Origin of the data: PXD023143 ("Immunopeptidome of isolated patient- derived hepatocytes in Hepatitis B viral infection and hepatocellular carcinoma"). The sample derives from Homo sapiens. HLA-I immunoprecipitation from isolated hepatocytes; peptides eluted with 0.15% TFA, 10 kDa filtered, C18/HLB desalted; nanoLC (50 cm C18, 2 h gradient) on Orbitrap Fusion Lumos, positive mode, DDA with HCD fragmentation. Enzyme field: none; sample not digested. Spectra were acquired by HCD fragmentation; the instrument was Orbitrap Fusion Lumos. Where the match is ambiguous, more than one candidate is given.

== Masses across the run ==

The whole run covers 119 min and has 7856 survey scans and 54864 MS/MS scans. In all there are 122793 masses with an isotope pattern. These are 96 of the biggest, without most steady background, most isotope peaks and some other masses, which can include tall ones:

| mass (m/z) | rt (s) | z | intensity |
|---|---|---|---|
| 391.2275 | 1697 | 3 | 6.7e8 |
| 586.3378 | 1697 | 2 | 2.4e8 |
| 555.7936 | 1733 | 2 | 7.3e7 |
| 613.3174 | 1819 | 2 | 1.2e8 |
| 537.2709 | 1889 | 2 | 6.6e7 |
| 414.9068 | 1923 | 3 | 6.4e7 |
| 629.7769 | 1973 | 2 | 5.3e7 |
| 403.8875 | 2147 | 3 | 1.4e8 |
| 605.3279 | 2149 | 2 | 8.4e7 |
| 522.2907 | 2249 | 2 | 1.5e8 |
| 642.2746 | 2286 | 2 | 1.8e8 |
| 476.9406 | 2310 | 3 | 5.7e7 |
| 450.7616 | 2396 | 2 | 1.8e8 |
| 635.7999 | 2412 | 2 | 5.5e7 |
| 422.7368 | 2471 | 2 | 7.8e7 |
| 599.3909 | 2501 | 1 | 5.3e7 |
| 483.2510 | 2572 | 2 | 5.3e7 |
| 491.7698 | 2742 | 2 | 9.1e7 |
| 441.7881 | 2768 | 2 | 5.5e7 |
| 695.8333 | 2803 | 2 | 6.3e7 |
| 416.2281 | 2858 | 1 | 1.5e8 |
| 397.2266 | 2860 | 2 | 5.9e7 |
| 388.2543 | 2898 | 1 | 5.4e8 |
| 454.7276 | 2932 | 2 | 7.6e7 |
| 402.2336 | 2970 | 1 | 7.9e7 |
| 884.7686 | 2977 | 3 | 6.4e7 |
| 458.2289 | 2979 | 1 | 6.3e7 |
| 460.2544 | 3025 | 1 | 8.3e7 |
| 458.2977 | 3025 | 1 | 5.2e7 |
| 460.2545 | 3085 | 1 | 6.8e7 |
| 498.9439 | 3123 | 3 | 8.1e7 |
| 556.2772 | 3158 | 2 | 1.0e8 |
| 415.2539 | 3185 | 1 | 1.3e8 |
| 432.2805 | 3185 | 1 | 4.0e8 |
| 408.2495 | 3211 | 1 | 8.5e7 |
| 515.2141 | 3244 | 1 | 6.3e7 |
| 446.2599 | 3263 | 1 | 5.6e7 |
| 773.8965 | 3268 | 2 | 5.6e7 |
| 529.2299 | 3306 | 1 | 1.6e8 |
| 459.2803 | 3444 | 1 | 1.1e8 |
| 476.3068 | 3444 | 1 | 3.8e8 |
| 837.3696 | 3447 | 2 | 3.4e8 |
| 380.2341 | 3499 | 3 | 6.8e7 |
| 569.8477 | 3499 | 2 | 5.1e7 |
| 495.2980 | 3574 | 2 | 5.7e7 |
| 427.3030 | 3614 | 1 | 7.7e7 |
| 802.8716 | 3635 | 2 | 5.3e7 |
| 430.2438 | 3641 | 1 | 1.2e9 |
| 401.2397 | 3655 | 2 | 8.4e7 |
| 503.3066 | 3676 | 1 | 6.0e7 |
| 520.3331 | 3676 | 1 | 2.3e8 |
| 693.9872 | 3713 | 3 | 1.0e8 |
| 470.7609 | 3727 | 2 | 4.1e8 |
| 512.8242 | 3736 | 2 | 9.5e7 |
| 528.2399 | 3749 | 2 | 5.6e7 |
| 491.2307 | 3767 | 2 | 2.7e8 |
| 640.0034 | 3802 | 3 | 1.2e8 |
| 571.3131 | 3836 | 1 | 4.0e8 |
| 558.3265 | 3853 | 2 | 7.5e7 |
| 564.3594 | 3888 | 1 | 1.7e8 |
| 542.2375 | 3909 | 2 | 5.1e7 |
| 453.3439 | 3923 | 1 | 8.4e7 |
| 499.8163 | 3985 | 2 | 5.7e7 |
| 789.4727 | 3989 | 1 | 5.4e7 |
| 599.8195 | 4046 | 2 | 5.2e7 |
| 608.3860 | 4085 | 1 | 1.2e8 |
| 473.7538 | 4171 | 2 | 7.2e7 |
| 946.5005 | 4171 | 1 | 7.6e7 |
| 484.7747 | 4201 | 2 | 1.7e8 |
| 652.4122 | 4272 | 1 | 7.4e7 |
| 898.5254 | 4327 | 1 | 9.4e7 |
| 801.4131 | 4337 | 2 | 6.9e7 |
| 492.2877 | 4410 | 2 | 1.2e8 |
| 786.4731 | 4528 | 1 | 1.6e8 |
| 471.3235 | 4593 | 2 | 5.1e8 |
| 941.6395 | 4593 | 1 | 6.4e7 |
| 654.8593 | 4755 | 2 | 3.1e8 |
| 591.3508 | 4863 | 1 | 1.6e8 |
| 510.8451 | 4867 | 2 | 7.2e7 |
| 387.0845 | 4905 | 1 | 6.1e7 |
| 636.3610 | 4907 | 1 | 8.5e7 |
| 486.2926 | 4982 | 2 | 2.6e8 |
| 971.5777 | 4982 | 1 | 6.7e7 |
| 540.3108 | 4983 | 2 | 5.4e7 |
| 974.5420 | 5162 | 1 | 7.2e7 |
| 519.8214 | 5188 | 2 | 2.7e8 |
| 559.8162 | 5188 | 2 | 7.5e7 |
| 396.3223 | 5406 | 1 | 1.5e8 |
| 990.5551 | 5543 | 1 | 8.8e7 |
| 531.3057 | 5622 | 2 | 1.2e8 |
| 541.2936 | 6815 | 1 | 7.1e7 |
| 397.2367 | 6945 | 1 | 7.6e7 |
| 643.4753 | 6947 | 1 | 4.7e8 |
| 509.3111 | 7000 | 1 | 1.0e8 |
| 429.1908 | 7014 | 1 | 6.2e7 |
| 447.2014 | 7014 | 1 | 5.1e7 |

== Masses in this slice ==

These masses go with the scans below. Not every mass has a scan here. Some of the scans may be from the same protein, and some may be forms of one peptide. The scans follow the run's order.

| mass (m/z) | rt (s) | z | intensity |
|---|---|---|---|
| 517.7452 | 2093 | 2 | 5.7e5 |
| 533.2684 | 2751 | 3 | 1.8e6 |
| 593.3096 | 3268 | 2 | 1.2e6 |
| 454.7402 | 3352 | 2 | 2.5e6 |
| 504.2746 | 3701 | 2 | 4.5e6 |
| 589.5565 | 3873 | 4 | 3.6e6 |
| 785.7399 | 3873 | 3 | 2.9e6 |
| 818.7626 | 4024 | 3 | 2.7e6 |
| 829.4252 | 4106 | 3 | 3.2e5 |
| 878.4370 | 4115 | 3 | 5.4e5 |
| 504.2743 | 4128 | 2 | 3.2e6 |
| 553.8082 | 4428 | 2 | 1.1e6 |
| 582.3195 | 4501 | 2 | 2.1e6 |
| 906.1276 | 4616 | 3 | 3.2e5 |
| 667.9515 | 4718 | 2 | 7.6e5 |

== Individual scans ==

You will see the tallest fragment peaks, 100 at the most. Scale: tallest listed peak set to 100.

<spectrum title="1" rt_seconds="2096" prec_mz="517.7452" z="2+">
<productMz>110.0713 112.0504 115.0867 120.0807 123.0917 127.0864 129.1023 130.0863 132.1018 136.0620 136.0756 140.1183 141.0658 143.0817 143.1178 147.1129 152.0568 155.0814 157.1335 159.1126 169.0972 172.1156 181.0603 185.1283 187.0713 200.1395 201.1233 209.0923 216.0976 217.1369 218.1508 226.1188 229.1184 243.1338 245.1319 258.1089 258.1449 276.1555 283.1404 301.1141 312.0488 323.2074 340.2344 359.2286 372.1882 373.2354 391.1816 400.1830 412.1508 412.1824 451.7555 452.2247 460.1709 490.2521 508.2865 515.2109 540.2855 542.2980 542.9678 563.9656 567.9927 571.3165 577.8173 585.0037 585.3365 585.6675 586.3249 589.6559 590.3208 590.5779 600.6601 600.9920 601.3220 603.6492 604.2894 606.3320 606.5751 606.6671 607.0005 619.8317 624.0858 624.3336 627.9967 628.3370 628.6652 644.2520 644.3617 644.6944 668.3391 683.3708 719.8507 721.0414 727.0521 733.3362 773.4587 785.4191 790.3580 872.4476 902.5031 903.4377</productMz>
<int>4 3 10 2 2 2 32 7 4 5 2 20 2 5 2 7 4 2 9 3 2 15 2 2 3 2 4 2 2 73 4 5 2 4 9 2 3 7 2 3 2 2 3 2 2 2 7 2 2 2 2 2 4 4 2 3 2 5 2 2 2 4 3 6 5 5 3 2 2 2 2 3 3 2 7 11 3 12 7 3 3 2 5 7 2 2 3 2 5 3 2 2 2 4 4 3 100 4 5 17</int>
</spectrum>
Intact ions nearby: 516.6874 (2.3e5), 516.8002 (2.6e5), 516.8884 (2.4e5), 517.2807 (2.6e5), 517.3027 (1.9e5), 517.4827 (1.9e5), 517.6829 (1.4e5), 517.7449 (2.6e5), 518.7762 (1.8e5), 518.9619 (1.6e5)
Best match: MIGENVDEK
Confidence: high
Peak labels:
- 147.1129: y1
- 276.1555: y2
- 391.1816: y3
- 490.2521: y4
- 604.2894: y5
- 733.3362: y6
- 790.3580: y7
- 903.4377: y8
- 452.2247: y8 2+
- 245.1319: b2
- 129.1023: y1-H2O
- 130.0863: y1-NH3
- 258.1449: y2-H2O
- 217.1369: a2
- 187.0713: GE internal
- 301.1141: GEN internal
- 400.1830: GENV internal

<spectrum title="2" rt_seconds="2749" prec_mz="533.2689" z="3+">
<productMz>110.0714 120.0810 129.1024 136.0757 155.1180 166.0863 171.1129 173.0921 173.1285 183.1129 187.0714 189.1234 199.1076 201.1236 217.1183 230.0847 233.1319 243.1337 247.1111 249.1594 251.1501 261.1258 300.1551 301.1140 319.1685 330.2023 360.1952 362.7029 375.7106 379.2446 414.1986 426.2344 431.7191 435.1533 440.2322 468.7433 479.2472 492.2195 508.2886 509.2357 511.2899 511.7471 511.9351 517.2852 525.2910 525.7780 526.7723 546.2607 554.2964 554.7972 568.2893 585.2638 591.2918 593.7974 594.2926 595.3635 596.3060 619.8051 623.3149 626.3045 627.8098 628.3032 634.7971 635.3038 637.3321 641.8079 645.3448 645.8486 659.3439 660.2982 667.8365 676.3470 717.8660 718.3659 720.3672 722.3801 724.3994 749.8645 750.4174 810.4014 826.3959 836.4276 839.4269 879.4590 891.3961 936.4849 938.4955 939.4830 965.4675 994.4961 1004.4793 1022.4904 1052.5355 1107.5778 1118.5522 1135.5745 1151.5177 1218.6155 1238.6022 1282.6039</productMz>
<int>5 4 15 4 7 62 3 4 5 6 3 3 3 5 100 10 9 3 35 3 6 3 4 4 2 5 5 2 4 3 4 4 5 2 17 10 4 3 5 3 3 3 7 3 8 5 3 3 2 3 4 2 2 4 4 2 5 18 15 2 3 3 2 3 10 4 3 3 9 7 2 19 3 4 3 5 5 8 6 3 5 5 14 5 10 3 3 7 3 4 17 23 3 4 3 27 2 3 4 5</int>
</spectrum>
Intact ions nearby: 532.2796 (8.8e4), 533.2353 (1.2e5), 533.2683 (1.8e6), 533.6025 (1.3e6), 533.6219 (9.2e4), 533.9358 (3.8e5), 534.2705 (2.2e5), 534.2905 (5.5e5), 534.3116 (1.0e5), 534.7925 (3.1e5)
Best match: VM[Oxidation]IGENVDEKHLPT
Confidence: high
Peak labels:
- 217.1183: y2
- 330.2023: y3
- 724.3994: y6
- 362.7029: y6 2+
- 839.4269: y7
- 938.4955: y8
- 1052.5355: y9
- 526.7723: y9 2+
- 591.2918: y10 2+
- 1238.6022: y11
- 619.8051: y11 2+
- 676.3470: y12 2+
- 749.8645: y13 2+
- 247.1111: b2
- 360.1952: b3
- 546.2607: b5
- 660.2982: b6
- 634.7971: b11 2+
- 199.1076: y2-H2O
- 667.8365: y12-NH3 2+
- 717.8660: y13-CH4SO 2+
- 183.1129: b2-CH4SO
- 596.3060: b6-CH4SO
- 810.4014: b8-CH4SO
- 511.9351: prec-CH4SO 3+
- 300.1551: IGE internal
- 301.1140: GEN internal
- 379.2446: KHL internal
- 414.1986: IGEN internal
- 508.2886: EKHL internal
- 110.0714: Imm-H
- 635.3038: b11 2+ 13C
- 718.3659: y13-CH4SO 2+ 13C

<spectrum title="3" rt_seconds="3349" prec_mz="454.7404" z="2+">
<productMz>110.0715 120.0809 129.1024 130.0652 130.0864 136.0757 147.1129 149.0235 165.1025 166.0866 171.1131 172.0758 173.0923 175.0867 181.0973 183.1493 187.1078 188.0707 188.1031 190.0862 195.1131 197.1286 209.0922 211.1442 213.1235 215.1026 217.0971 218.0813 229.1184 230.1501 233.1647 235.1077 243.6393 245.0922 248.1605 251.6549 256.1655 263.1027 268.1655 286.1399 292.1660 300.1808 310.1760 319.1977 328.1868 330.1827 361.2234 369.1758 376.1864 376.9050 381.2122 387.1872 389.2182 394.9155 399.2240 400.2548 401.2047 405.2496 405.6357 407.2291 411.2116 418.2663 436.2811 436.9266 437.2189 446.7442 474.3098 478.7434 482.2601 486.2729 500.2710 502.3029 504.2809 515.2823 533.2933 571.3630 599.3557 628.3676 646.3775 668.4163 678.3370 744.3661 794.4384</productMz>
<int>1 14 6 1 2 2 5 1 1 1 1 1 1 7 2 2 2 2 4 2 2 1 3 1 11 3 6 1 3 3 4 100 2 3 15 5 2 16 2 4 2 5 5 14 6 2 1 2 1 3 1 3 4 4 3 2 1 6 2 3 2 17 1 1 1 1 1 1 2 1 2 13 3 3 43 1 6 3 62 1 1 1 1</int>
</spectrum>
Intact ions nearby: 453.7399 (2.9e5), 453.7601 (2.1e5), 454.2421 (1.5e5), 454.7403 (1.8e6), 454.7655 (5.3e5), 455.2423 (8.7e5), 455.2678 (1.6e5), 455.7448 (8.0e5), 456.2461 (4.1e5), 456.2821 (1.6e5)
Best match: DFIDVATK
Confidence: high
Peak labels:
- 147.1129: y1
- 248.1605: y2
- 319.1977: y3
- 418.2663: y4
- 533.2933: y5
- 646.3775: y6
- 263.1027: b2
- 376.1864: b3
- 129.1024: y1-H2O
- 130.0864: y1-NH3
- 230.1501: y2-H2O
- 400.2548: y4-H2O
- 515.2823: y5-H2O
- 628.3676: y6-H2O
- 245.0922: b2-H2O
- 235.1077: a2
- 171.1131: VA internal
- 173.0923: AT internal
- 187.1078: DV-CO internal
- 215.1026: DV internal
- 229.1184: ID internal
- 286.1399: DVA internal
- 328.1868: IDV internal
- 387.1872: DVAT internal
- 399.2240: IDVA internal
- 120.0809: Imm-F

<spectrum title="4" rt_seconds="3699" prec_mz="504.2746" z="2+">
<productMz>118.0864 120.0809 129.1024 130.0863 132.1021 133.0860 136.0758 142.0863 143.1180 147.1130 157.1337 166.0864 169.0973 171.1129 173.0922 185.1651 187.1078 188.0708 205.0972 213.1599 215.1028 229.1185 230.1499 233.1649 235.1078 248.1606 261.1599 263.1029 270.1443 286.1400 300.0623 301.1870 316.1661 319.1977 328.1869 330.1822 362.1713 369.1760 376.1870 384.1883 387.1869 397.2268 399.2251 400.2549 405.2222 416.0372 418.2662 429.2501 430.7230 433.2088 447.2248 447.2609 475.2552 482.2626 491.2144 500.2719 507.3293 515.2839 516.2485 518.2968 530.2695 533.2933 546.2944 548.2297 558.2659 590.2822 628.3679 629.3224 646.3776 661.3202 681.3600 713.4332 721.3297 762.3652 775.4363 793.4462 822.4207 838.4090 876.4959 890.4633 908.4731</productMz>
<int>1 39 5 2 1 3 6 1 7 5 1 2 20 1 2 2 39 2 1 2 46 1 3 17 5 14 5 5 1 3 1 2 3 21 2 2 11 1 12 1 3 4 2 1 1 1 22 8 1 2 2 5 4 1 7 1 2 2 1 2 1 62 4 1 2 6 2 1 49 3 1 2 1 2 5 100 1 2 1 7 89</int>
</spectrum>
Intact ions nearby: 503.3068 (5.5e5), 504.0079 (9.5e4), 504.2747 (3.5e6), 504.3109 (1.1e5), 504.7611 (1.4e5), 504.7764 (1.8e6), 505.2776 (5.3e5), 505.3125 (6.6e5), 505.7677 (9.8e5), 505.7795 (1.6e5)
Compared with scan 3, the neutral mass is about 99.07 Da heavier. Shared peaks include that scan's y1, y2, y3, y4, y5 and y6. Shifted by that mass: scan 3's b2 to 362.1713 (b3 here), b3 to 475.2552 (b4 here).
Best match: VDFIDVATK
Confidence: high
Peak labels:
- 147.1130: y1
- 248.1606: y2
- 319.1977: y3
- 418.2662: y4
- 533.2933: y5
- 646.3776: y6
- 793.4462: y7
- 397.2268: y7 2+
- 908.4731: y8
- 215.1028: b2
- 362.1713: b3
- 475.2552: b4
- 590.2822: b5
- 129.1024: y1-H2O
- 130.0863: y1-NH3
- 230.1499: y2-H2O
- 301.1870: y3-H2O
- 400.2549: y4-H2O
- 515.2839: y5-H2O
- 628.3679: y6-H2O
- 775.4363: y7-H2O
- 890.4633: y8-H2O
- 187.1078: a2
- 447.2609: a4
- 143.1180: VA-CO internal
- 171.1129: VA internal
- 173.0922: AT internal
- 229.1185: ID internal
- 233.1649: FI-CO internal
- 235.1078: DF-CO internal
- 261.1599: FI internal
- 263.1029: DF internal
- 286.1400: DVA internal
- 328.1869: IDV internal
- 376.1870: DFI internal
- 387.1869: DVAT internal
- 399.2251: IDVA internal
- 491.2144: DFID internal
- 120.0809: Imm-F

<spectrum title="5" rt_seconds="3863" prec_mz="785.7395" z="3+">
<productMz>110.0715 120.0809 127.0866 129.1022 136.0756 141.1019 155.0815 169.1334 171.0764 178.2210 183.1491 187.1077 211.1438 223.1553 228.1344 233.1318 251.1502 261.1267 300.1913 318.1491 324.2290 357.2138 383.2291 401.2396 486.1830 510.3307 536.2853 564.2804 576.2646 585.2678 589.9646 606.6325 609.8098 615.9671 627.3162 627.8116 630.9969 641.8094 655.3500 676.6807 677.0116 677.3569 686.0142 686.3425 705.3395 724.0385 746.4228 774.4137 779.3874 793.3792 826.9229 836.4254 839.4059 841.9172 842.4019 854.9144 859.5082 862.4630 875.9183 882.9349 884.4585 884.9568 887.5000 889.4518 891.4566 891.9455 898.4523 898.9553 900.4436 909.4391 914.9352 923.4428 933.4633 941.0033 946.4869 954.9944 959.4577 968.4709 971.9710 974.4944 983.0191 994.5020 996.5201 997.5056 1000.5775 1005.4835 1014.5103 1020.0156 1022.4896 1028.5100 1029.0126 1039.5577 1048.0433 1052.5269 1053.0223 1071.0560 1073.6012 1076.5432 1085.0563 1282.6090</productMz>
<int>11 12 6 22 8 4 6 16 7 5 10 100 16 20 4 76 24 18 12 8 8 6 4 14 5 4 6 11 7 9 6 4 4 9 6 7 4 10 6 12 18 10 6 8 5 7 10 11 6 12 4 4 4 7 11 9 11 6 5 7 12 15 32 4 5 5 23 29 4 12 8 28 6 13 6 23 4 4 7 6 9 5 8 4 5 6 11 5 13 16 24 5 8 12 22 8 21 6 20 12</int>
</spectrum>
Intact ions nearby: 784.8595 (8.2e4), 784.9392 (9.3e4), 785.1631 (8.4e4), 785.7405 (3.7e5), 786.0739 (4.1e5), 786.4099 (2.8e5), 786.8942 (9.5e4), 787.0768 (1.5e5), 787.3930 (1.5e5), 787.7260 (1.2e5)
Best match: M[Oxidation]IGENVDEKHLPTLDHPIIPA
Confidence: high
Peak labels:
- 187.1077: y2
- 300.1913: y3
- 510.3307: y5
- 1073.6012: y10
- 1048.0433: y19 2+
- 261.1267: b2
- 318.1491: b3
- 585.2678: b10 2+
- 1282.6090: b11
- 641.8094: b11 2+
- 854.9144: b15 2+
- 923.4428: b16 2+
- 971.9710: b17 2+
- 1028.5100: b18 2+
- 1085.0563: b19 2+
- 968.4709: b9-CH4SO
- 576.2646: b10-H2O 2+
- 914.9352: b16-NH3 2+
- 1076.5432: b19-NH3 2+
- 233.1318: a2
- 324.2290: PII internal
- 564.2804: PTLDH internal
- 110.0715: Imm-H
- 1029.0126: b18 2+ 13C

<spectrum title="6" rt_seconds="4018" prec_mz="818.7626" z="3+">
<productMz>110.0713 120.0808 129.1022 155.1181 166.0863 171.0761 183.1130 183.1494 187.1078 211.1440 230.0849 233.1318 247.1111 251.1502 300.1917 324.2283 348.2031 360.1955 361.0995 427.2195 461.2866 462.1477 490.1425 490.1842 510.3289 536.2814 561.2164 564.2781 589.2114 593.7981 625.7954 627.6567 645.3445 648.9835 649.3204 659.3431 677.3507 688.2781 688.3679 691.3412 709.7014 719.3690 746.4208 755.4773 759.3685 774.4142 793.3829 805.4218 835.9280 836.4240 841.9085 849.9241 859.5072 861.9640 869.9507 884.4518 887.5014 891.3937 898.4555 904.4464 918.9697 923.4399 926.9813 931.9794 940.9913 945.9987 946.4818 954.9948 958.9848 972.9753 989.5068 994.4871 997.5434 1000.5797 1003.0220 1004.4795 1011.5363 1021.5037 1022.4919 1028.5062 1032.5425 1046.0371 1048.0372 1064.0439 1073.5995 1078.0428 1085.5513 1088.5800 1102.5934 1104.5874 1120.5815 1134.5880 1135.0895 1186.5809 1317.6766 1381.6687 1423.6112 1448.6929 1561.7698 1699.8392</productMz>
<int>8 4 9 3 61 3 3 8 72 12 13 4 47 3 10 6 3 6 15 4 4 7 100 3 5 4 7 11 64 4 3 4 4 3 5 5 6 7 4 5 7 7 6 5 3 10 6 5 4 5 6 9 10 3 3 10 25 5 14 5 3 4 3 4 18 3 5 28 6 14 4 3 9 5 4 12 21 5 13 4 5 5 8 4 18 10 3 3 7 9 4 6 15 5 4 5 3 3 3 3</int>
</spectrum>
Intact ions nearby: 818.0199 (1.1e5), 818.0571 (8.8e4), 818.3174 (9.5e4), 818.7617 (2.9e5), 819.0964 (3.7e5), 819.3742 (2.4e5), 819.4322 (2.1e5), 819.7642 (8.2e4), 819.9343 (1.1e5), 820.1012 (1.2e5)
Relative to scan 5, the neutral mass is about 99.07 Da heavier. Recurring here: scan 5's y2, y3, y5, y10 and y19 2+. Moved by the same mass, divided by the ion's charge: scan 5's b2 to 360.1955 (b3 here), b11 to 1381.6687 (b12 here), b11 2+ to 691.3412 (b12 2+ here), b15 2+ to 904.4464 (b16 2+ here), b16 2+ to 972.9753 (b17 2+ here).
Best match: VM[Oxidation]IGENVDEKHLPTLDHPIIPA
Confidence: fairly high
Peak labels:
- 187.1078: y2
- 300.1917: y3
- 510.3289: y5
- 1073.5995: y10
- 1048.0372: y19 2+
- 1104.5874: y20 2+
- 247.1111: b2
- 360.1955: b3
- 759.3685: b7
- 1381.6687: b12
- 691.3412: b12 2+
- 904.4464: b16 2+
- 972.9753: b17 2+
- 1021.5037: b18 2+
- 1078.0428: b19 2+
- 1134.5880: b20 2+
- 945.9987: y17-H2O 2+
- 183.1130: b2-CH4SO
- 625.7954: b11-H2O 2+
- 1317.6766: b12-CH4SO
- 1561.7698: b14-H2O
- 324.2283: PII internal
- 348.2031: HLP internal
- 427.2195: PTLD internal
- 461.2866: HPII internal
- 564.2781: PTLDH internal
- 110.0713: Imm-H
- 1135.0895: b20 2+ 13C

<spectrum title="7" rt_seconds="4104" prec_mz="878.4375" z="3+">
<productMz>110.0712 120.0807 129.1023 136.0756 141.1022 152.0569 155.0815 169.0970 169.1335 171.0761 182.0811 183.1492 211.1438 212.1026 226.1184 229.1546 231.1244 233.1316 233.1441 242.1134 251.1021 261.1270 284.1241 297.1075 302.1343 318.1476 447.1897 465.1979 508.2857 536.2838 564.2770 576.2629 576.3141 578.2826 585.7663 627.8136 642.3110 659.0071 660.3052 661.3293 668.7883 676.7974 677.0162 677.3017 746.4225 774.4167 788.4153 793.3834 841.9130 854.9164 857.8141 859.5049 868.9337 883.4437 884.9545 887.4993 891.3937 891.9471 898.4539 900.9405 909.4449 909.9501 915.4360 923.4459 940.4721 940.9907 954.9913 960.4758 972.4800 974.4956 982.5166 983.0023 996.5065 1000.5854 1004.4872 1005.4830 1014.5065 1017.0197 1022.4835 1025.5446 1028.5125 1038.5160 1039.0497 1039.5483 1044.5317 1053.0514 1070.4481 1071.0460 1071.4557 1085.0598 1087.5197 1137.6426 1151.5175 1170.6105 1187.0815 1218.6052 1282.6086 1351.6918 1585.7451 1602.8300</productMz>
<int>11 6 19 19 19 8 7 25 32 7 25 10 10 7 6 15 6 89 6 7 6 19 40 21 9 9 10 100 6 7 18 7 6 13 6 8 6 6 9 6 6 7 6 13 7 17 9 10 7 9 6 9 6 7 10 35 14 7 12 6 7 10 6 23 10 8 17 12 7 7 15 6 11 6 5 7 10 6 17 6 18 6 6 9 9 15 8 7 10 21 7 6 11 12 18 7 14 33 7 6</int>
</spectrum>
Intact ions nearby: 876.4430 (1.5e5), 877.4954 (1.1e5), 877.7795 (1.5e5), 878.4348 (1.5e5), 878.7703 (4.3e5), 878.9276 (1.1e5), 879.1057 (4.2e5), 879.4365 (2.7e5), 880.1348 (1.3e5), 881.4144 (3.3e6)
Compared with scan 5, the neutral mass is about 278.09 Da heavier. Recurring here: that scan's b2, b3, b11, b15 2+, b16 2+, b18 2+ and b19 2+. Shifted by that mass, divided by the ion's charge: scan 5's y2 to 465.1979 (y4 here), y3 to 578.2826 (y5 here), y5 to 788.4153 (y7 here), y10 to 1351.6918 (y12 here), y19 2+ to 1187.0815 (y21 2+ here).
Best match: M[Oxidation]IGENVDEKHLPTLDHPIIPADY
Confidence: high
Peak labels:
- 182.0811: y1
- 297.1075: y2
- 465.1979: y4
- 578.2826: y5
- 788.4153: y7
- 627.8136: y11 2+
- 1351.6918: y12
- 1187.0815: y21 2+
- 261.1270: b2
- 318.1476: b3
- 447.1897: b4
- 660.3052: b6
- 1282.6086: b11
- 854.9164: b15 2+
- 923.4459: b16 2+
- 1028.5125: b18 2+
- 1085.0598: b19 2+
- 1022.4835: y9-H2O
- 1151.5175: b10-H2O
- 576.2629: b10-H2O 2+
- 1218.6052: b11-CH4SO
- 233.1316: a2
- 141.1022: PA-CO internal
- 169.0970: PA internal
- 183.1492: LP-CO internal
- 211.1438: LP internal
- 284.1241: PAD internal
- 508.2857: EKHL internal
- 564.2770: PTLDH internal
- 661.3293: PTLDHP internal
- 110.0712: Imm-H
- 136.0756: Imm-Y

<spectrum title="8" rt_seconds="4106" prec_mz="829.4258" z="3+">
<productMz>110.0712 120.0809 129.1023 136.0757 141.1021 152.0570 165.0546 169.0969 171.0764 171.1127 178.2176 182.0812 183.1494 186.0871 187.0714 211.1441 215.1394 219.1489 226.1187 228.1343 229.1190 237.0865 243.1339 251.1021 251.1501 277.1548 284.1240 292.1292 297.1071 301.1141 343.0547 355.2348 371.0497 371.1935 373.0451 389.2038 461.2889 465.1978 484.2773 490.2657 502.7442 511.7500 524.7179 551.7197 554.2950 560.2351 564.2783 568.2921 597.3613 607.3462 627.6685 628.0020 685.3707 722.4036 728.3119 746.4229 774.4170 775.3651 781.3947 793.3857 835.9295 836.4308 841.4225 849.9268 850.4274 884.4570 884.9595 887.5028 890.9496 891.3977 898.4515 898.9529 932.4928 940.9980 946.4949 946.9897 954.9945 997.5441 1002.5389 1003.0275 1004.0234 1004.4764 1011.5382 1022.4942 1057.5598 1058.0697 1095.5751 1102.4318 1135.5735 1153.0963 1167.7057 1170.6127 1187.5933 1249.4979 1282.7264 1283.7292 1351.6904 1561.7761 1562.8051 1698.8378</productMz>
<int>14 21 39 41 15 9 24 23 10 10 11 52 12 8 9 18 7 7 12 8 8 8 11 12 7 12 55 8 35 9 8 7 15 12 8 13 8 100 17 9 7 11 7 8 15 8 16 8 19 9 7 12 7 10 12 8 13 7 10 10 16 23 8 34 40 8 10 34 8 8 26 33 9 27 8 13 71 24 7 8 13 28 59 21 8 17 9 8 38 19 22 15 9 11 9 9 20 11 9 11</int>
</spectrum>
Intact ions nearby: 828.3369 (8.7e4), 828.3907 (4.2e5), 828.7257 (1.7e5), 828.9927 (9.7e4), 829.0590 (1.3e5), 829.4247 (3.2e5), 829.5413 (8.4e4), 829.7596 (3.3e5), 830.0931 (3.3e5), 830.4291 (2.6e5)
Compared with scan 7, this peptide measures about 147.04 Da lighter. Recurring here: scan 7's y1, y2, y4 and y12. Shifted by that mass, divided by the ion's charge: that scan's b3 to 171.1127 (b2 here), b11 to 1135.5735 (b10 here), b15 2+ to 781.3947 (b14 2+ here), b16 2+ to 849.9268 (b15 2+ here), b18 2+ to 954.9945 (b17 2+ here).
Best match: IGENVDEKHLPTLDHPIIPADY
Confidence: fairly high
Peak labels:
- 182.0812: y1
- 297.1071: y2
- 465.1978: y4
- 1351.6904: y12
- 171.1127: b2
- 1022.4942: b9
- 511.7500: b9 2+
- 1135.5735: b10
- 568.2921: b10 2+
- 1561.7761: b14
- 781.3947: b14 2+
- 1698.8378: b15
- 849.9268: b15 2+
- 898.4515: b16 2+
- 954.9945: b17 2+
- 1011.5382: b18 2+
- 1095.5751: b20 2+
- 1153.0963: b21 2+
- 1004.4764: b9-H2O
- 502.7442: b9-H2O 2+
- 841.4225: b15-NH3 2+
- 1002.5389: b18-H2O 2+
- 1003.0275: b18-NH3 2+
- 284.1240: PAD internal
- 301.1141: GEN internal
- 461.2889: HPII internal
- 564.2783: PTLDH internal
- 607.3462: PIIPAD internal
- 110.0712: Imm-H
- 136.0757: Imm-Y
- 850.4274: b15 2+ 13C
- 898.9529: b16 2+ 13C

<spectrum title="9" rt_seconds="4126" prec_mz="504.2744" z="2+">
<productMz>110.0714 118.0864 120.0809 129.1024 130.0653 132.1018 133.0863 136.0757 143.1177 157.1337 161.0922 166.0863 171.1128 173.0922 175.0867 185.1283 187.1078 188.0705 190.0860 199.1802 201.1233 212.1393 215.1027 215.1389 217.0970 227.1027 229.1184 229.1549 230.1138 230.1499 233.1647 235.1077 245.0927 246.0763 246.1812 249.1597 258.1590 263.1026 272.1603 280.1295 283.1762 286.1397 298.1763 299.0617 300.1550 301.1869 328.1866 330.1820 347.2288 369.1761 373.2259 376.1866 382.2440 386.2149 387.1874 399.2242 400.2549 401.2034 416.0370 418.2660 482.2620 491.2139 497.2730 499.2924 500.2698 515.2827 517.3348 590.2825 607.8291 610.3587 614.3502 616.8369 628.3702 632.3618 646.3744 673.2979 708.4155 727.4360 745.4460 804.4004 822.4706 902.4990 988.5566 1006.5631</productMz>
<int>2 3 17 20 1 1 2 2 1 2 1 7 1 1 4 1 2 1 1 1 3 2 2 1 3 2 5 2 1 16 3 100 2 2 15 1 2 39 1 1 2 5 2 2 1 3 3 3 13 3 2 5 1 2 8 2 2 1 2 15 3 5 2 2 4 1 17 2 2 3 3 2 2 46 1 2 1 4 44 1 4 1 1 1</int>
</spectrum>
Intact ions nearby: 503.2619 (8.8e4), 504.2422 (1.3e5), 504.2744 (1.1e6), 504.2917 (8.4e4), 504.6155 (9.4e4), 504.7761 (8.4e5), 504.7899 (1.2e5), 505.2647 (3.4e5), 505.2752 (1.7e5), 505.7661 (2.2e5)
Compared with scan 3, this peptide measures about 99.07 Da heavier. Shared peaks include that scan's b2 and b3. Shifted by that mass: scan 3's y1 to 246.1812 (y2 here), y2 to 347.2288 (y3 here), y3 to 418.2660 (y4 here), y4 to 517.3348 (y5 here), y5 to 632.3618 (y6 here).
Best match: DFIDVATKV
Confidence: high
Peak labels:
- 118.0864: y1
- 246.1812: y2
- 347.2288: y3
- 418.2660: y4
- 517.3348: y5
- 632.3618: y6
- 745.4460: y7
- 373.2259: y7 2+
- 263.1026: b2
- 376.1866: b3
- 491.2139: b4
- 590.2825: b5
- 229.1549: y2-NH3
- 400.2549: y4-H2O
- 201.1233: y4-NH3 2+
- 614.3502: y6-H2O
- 727.4360: y7-H2O
- 245.0927: b2-H2O
- 235.1077: a2
- 143.1177: VA-CO internal
- 171.1128: VA internal
- 173.0922: AT internal
- 187.1078: DV-CO internal
- 212.1393: TK-H2O internal
- 215.1027: DV internal
- 229.1184: ID internal
- 230.1499: TK internal
- 272.1603: VAT internal
- 283.1762: ATK-H2O internal
- 286.1397: DVA internal
- 301.1869: ATK internal
- 328.1866: IDV internal
- 387.1874: DVAT internal
- 399.2242: IDVA internal
- 120.0809: Imm-F

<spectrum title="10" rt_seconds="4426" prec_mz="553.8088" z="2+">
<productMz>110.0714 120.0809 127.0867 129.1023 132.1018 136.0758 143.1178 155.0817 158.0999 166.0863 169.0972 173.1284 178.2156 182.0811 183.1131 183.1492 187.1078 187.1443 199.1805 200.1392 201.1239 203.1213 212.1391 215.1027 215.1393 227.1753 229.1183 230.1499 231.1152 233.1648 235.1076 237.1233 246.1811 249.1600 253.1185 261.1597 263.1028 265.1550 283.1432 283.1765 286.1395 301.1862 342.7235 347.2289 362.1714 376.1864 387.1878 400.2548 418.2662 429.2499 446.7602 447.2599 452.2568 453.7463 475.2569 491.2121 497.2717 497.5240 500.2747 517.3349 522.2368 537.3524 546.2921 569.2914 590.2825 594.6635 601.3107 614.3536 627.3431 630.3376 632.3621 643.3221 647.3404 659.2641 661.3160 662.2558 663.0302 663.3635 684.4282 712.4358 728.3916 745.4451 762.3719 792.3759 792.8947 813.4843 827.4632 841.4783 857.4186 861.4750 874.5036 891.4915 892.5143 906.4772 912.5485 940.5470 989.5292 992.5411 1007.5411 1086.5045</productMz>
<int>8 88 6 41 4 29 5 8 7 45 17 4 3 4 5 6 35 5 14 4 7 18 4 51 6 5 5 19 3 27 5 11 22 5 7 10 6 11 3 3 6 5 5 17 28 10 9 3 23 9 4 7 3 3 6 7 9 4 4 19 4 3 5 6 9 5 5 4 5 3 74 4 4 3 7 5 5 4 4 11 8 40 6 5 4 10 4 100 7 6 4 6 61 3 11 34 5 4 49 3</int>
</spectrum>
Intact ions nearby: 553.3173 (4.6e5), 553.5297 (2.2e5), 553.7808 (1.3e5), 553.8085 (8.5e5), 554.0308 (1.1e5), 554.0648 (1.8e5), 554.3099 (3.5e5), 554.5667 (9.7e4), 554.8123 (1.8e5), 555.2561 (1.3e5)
Relative to scan 4, the neutral mass is about 99.07 Da heavier. Recurring here: that scan's b2, b3, b4 and b5. Shifted by that mass: scan 4's y1 to 246.1811 (y2 here), y2 to 347.2289 (y3 here), y3 to 418.2662 (y4 here), y4 to 517.3349 (y5 here), y5 to 632.3621 (y6 here).
Best match: VDFIDVATKV
Confidence: high
Peak labels:
- 246.1811: y2
- 347.2289: y3
- 418.2662: y4
- 517.3349: y5
- 632.3621: y6
- 745.4451: y7
- 892.5143: y8
- 446.7602: y8 2+
- 1007.5411: y9
- 215.1027: b2
- 362.1714: b3
- 475.2569: b4
- 590.2825: b5
- 989.5292: b9
- 400.2548: y4-H2O
- 614.3536: y6-H2O
- 874.5036: y8-H2O
- 187.1078: a2
- 447.2599: a4
- 201.1239: ID-CO internal
- 212.1391: TK-H2O internal
- 229.1183: ID internal
- 230.1499: TK internal
- 233.1648: FI-CO internal
- 235.1076: DF-CO internal
- 261.1597: FI internal
- 263.1028: DF internal
- 283.1765: ATK-H2O internal
- 286.1395: DVA internal
- 301.1862: ATK internal
- 376.1864: DFI internal
- 387.1878: DVAT internal
- 491.2121: DFID internal
- 120.0809: Imm-F

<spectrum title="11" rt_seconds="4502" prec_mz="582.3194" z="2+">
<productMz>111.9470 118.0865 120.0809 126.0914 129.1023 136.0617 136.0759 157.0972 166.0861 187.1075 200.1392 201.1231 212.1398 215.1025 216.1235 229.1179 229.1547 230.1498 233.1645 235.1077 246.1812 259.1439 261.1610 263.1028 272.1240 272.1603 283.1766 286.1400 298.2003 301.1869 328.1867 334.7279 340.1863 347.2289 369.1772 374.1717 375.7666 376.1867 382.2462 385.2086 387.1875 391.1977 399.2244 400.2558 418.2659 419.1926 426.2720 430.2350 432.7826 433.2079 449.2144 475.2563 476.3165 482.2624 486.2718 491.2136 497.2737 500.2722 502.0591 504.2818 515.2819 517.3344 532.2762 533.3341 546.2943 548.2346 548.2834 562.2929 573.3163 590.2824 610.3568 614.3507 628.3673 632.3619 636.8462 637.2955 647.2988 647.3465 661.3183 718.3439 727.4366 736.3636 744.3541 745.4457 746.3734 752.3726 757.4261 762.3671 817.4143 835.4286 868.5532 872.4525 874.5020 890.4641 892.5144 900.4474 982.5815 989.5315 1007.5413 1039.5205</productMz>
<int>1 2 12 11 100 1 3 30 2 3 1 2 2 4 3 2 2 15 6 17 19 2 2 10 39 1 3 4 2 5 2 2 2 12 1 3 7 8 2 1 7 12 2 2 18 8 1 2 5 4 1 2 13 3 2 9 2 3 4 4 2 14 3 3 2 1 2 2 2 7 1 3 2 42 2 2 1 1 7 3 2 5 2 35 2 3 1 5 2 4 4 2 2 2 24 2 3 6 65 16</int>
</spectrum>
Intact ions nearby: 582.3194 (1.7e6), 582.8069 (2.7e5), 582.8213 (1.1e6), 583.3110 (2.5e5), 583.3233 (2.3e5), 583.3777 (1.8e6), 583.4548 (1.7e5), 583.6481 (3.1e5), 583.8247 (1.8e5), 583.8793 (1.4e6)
Against scan 10, the neutral mass is about 57.02 Da heavier. Shared peaks include that scan's y2, y3, y4, y5, y6, y7, y8 and y9. Moved by the same mass: scan 10's b2 to 272.1240 (b3 here), b3 to 419.1926 (b4 here), b4 to 532.2762 (b5 here), b5 to 647.2988 (b6 here).
Best match: GVDFIDVATKV
Confidence: high
Peak labels:
- 118.0865: y1
- 246.1812: y2
- 347.2289: y3
- 418.2659: y4
- 517.3344: y5
- 632.3619: y6
- 745.4457: y7
- 892.5144: y8
- 1007.5413: y9
- 157.0972: b2
- 272.1240: b3
- 419.1926: b4
- 532.2762: b5
- 647.2988: b6
- 746.3734: b7
- 817.4143: b8
- 229.1547: y2-NH3
- 400.2558: y4-H2O
- 614.3507: y6-H2O
- 727.4366: y7-H2O
- 874.5020: y8-H2O
- 989.5315: y9-H2O
- 900.4474: b9-H2O
- 129.1023: a2
- 391.1977: a4
- 504.2818: a5
- 573.3163: prec-H2O 2+
- 187.1075: VD-CO internal
- 201.1231: ID-CO internal
- 212.1398: TK-H2O internal
- 215.1025: VD internal
- 229.1179: ID internal
- 230.1498: TK internal
- 233.1645: FI-CO internal
- 235.1077: DF-CO internal
- 261.1610: FI internal
- 263.1028: DF internal
- 272.1603: VAT internal
- 283.1766: ATK-H2O internal
- 286.1400: DVA internal
- 301.1869: ATK internal
- 328.1867: IDV internal
- 376.1867: DFI internal
- 387.1875: DVAT internal
- 399.2244: IDVA internal
- 475.2563: VDFI internal
- 491.2136: DFID internal
- 120.0809: Imm-F

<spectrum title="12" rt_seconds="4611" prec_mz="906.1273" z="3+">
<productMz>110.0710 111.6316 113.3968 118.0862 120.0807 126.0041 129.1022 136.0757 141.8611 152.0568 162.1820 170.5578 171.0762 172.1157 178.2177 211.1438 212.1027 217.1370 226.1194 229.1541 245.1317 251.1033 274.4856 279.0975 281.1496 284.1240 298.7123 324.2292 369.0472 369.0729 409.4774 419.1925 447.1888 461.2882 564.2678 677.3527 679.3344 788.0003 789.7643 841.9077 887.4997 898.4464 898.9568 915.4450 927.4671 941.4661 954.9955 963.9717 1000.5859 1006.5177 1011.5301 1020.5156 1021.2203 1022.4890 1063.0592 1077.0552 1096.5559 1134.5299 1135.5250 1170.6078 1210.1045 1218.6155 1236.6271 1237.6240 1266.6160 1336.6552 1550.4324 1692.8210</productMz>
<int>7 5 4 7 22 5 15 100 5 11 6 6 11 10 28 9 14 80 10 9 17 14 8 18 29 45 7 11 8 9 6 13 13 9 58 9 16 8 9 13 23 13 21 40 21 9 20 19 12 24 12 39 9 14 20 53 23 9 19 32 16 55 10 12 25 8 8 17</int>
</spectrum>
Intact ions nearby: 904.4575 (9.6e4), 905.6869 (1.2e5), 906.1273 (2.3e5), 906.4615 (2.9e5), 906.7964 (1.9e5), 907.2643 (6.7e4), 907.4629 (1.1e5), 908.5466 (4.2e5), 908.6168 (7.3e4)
Best match: MIGENVDEKHLPTLDHPIIPADYV
Confidence: fairly high
Peak labels:
- 118.0862: y1
- 281.1496: y2
- 564.2678: y5
- 677.3527: y6
- 1236.6271: y22 2+
- 245.1317: b2
- 1266.6160: b11
- 1692.8210: b15
- 915.4450: b16 2+
- 963.9717: b17 2+
- 1020.5156: b18 2+
- 1077.0552: b19 2+
- 1218.6155: b22 2+
- 1135.5250: b10-H2O
- 1210.1045: b22-NH3 2+
- 217.1370: a2
- 211.1438: LP internal
- 251.1033: DY-CO internal
- 279.0975: DY internal
- 284.1240: PAD internal
- 324.2292: PII internal
- 447.1888: PADY internal
- 461.2882: HPII internal
- 110.0710: Imm-H
- 136.0757: Imm-Y

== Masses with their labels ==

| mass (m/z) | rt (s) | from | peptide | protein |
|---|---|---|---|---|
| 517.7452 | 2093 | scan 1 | MIGENVDEK | CPS1 |
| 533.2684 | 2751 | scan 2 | VM[Oxidation]IGENVDEKHLPT | CPS1 |
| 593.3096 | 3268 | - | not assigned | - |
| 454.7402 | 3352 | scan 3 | DFIDVATK | CPS1 |
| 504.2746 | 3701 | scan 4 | VDFIDVATK | CPS1 |
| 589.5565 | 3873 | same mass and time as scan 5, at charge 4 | M[Oxidation]IGENVDEKHLPTLDHPIIPA | CPS1 |
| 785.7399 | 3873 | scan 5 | M[Oxidation]IGENVDEKHLPTLDHPIIPA | CPS1 |
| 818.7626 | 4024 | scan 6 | VM[Oxidation]IGENVDEKHLPTLDHPIIPA | CPS1 |
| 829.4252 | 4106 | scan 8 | IGENVDEKHLPTLDHPIIPADY | CPS1 |
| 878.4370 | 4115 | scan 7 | M[Oxidation]IGENVDEKHLPTLDHPIIPADY | CPS1 |
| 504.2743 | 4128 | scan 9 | DFIDVATKV | CPS1 |
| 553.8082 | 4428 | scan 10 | VDFIDVATKV | CPS1 |
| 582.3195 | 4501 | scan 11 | GVDFIDVATKV | CPS1 |
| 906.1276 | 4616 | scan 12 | MIGENVDEKHLPTLDHPIIPADYV | CPS1 |
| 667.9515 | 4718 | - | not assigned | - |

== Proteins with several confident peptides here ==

- Scans 1, 2, 3, 4, 5, 6, 7, 8, 9, 10, 11 and 12: 12 peptides of Carbamoyl-phosphate synthase [ammonia], mitochondrial (CPS1, P31327). These scans cover residues 1272-1306 of its 1500 residues.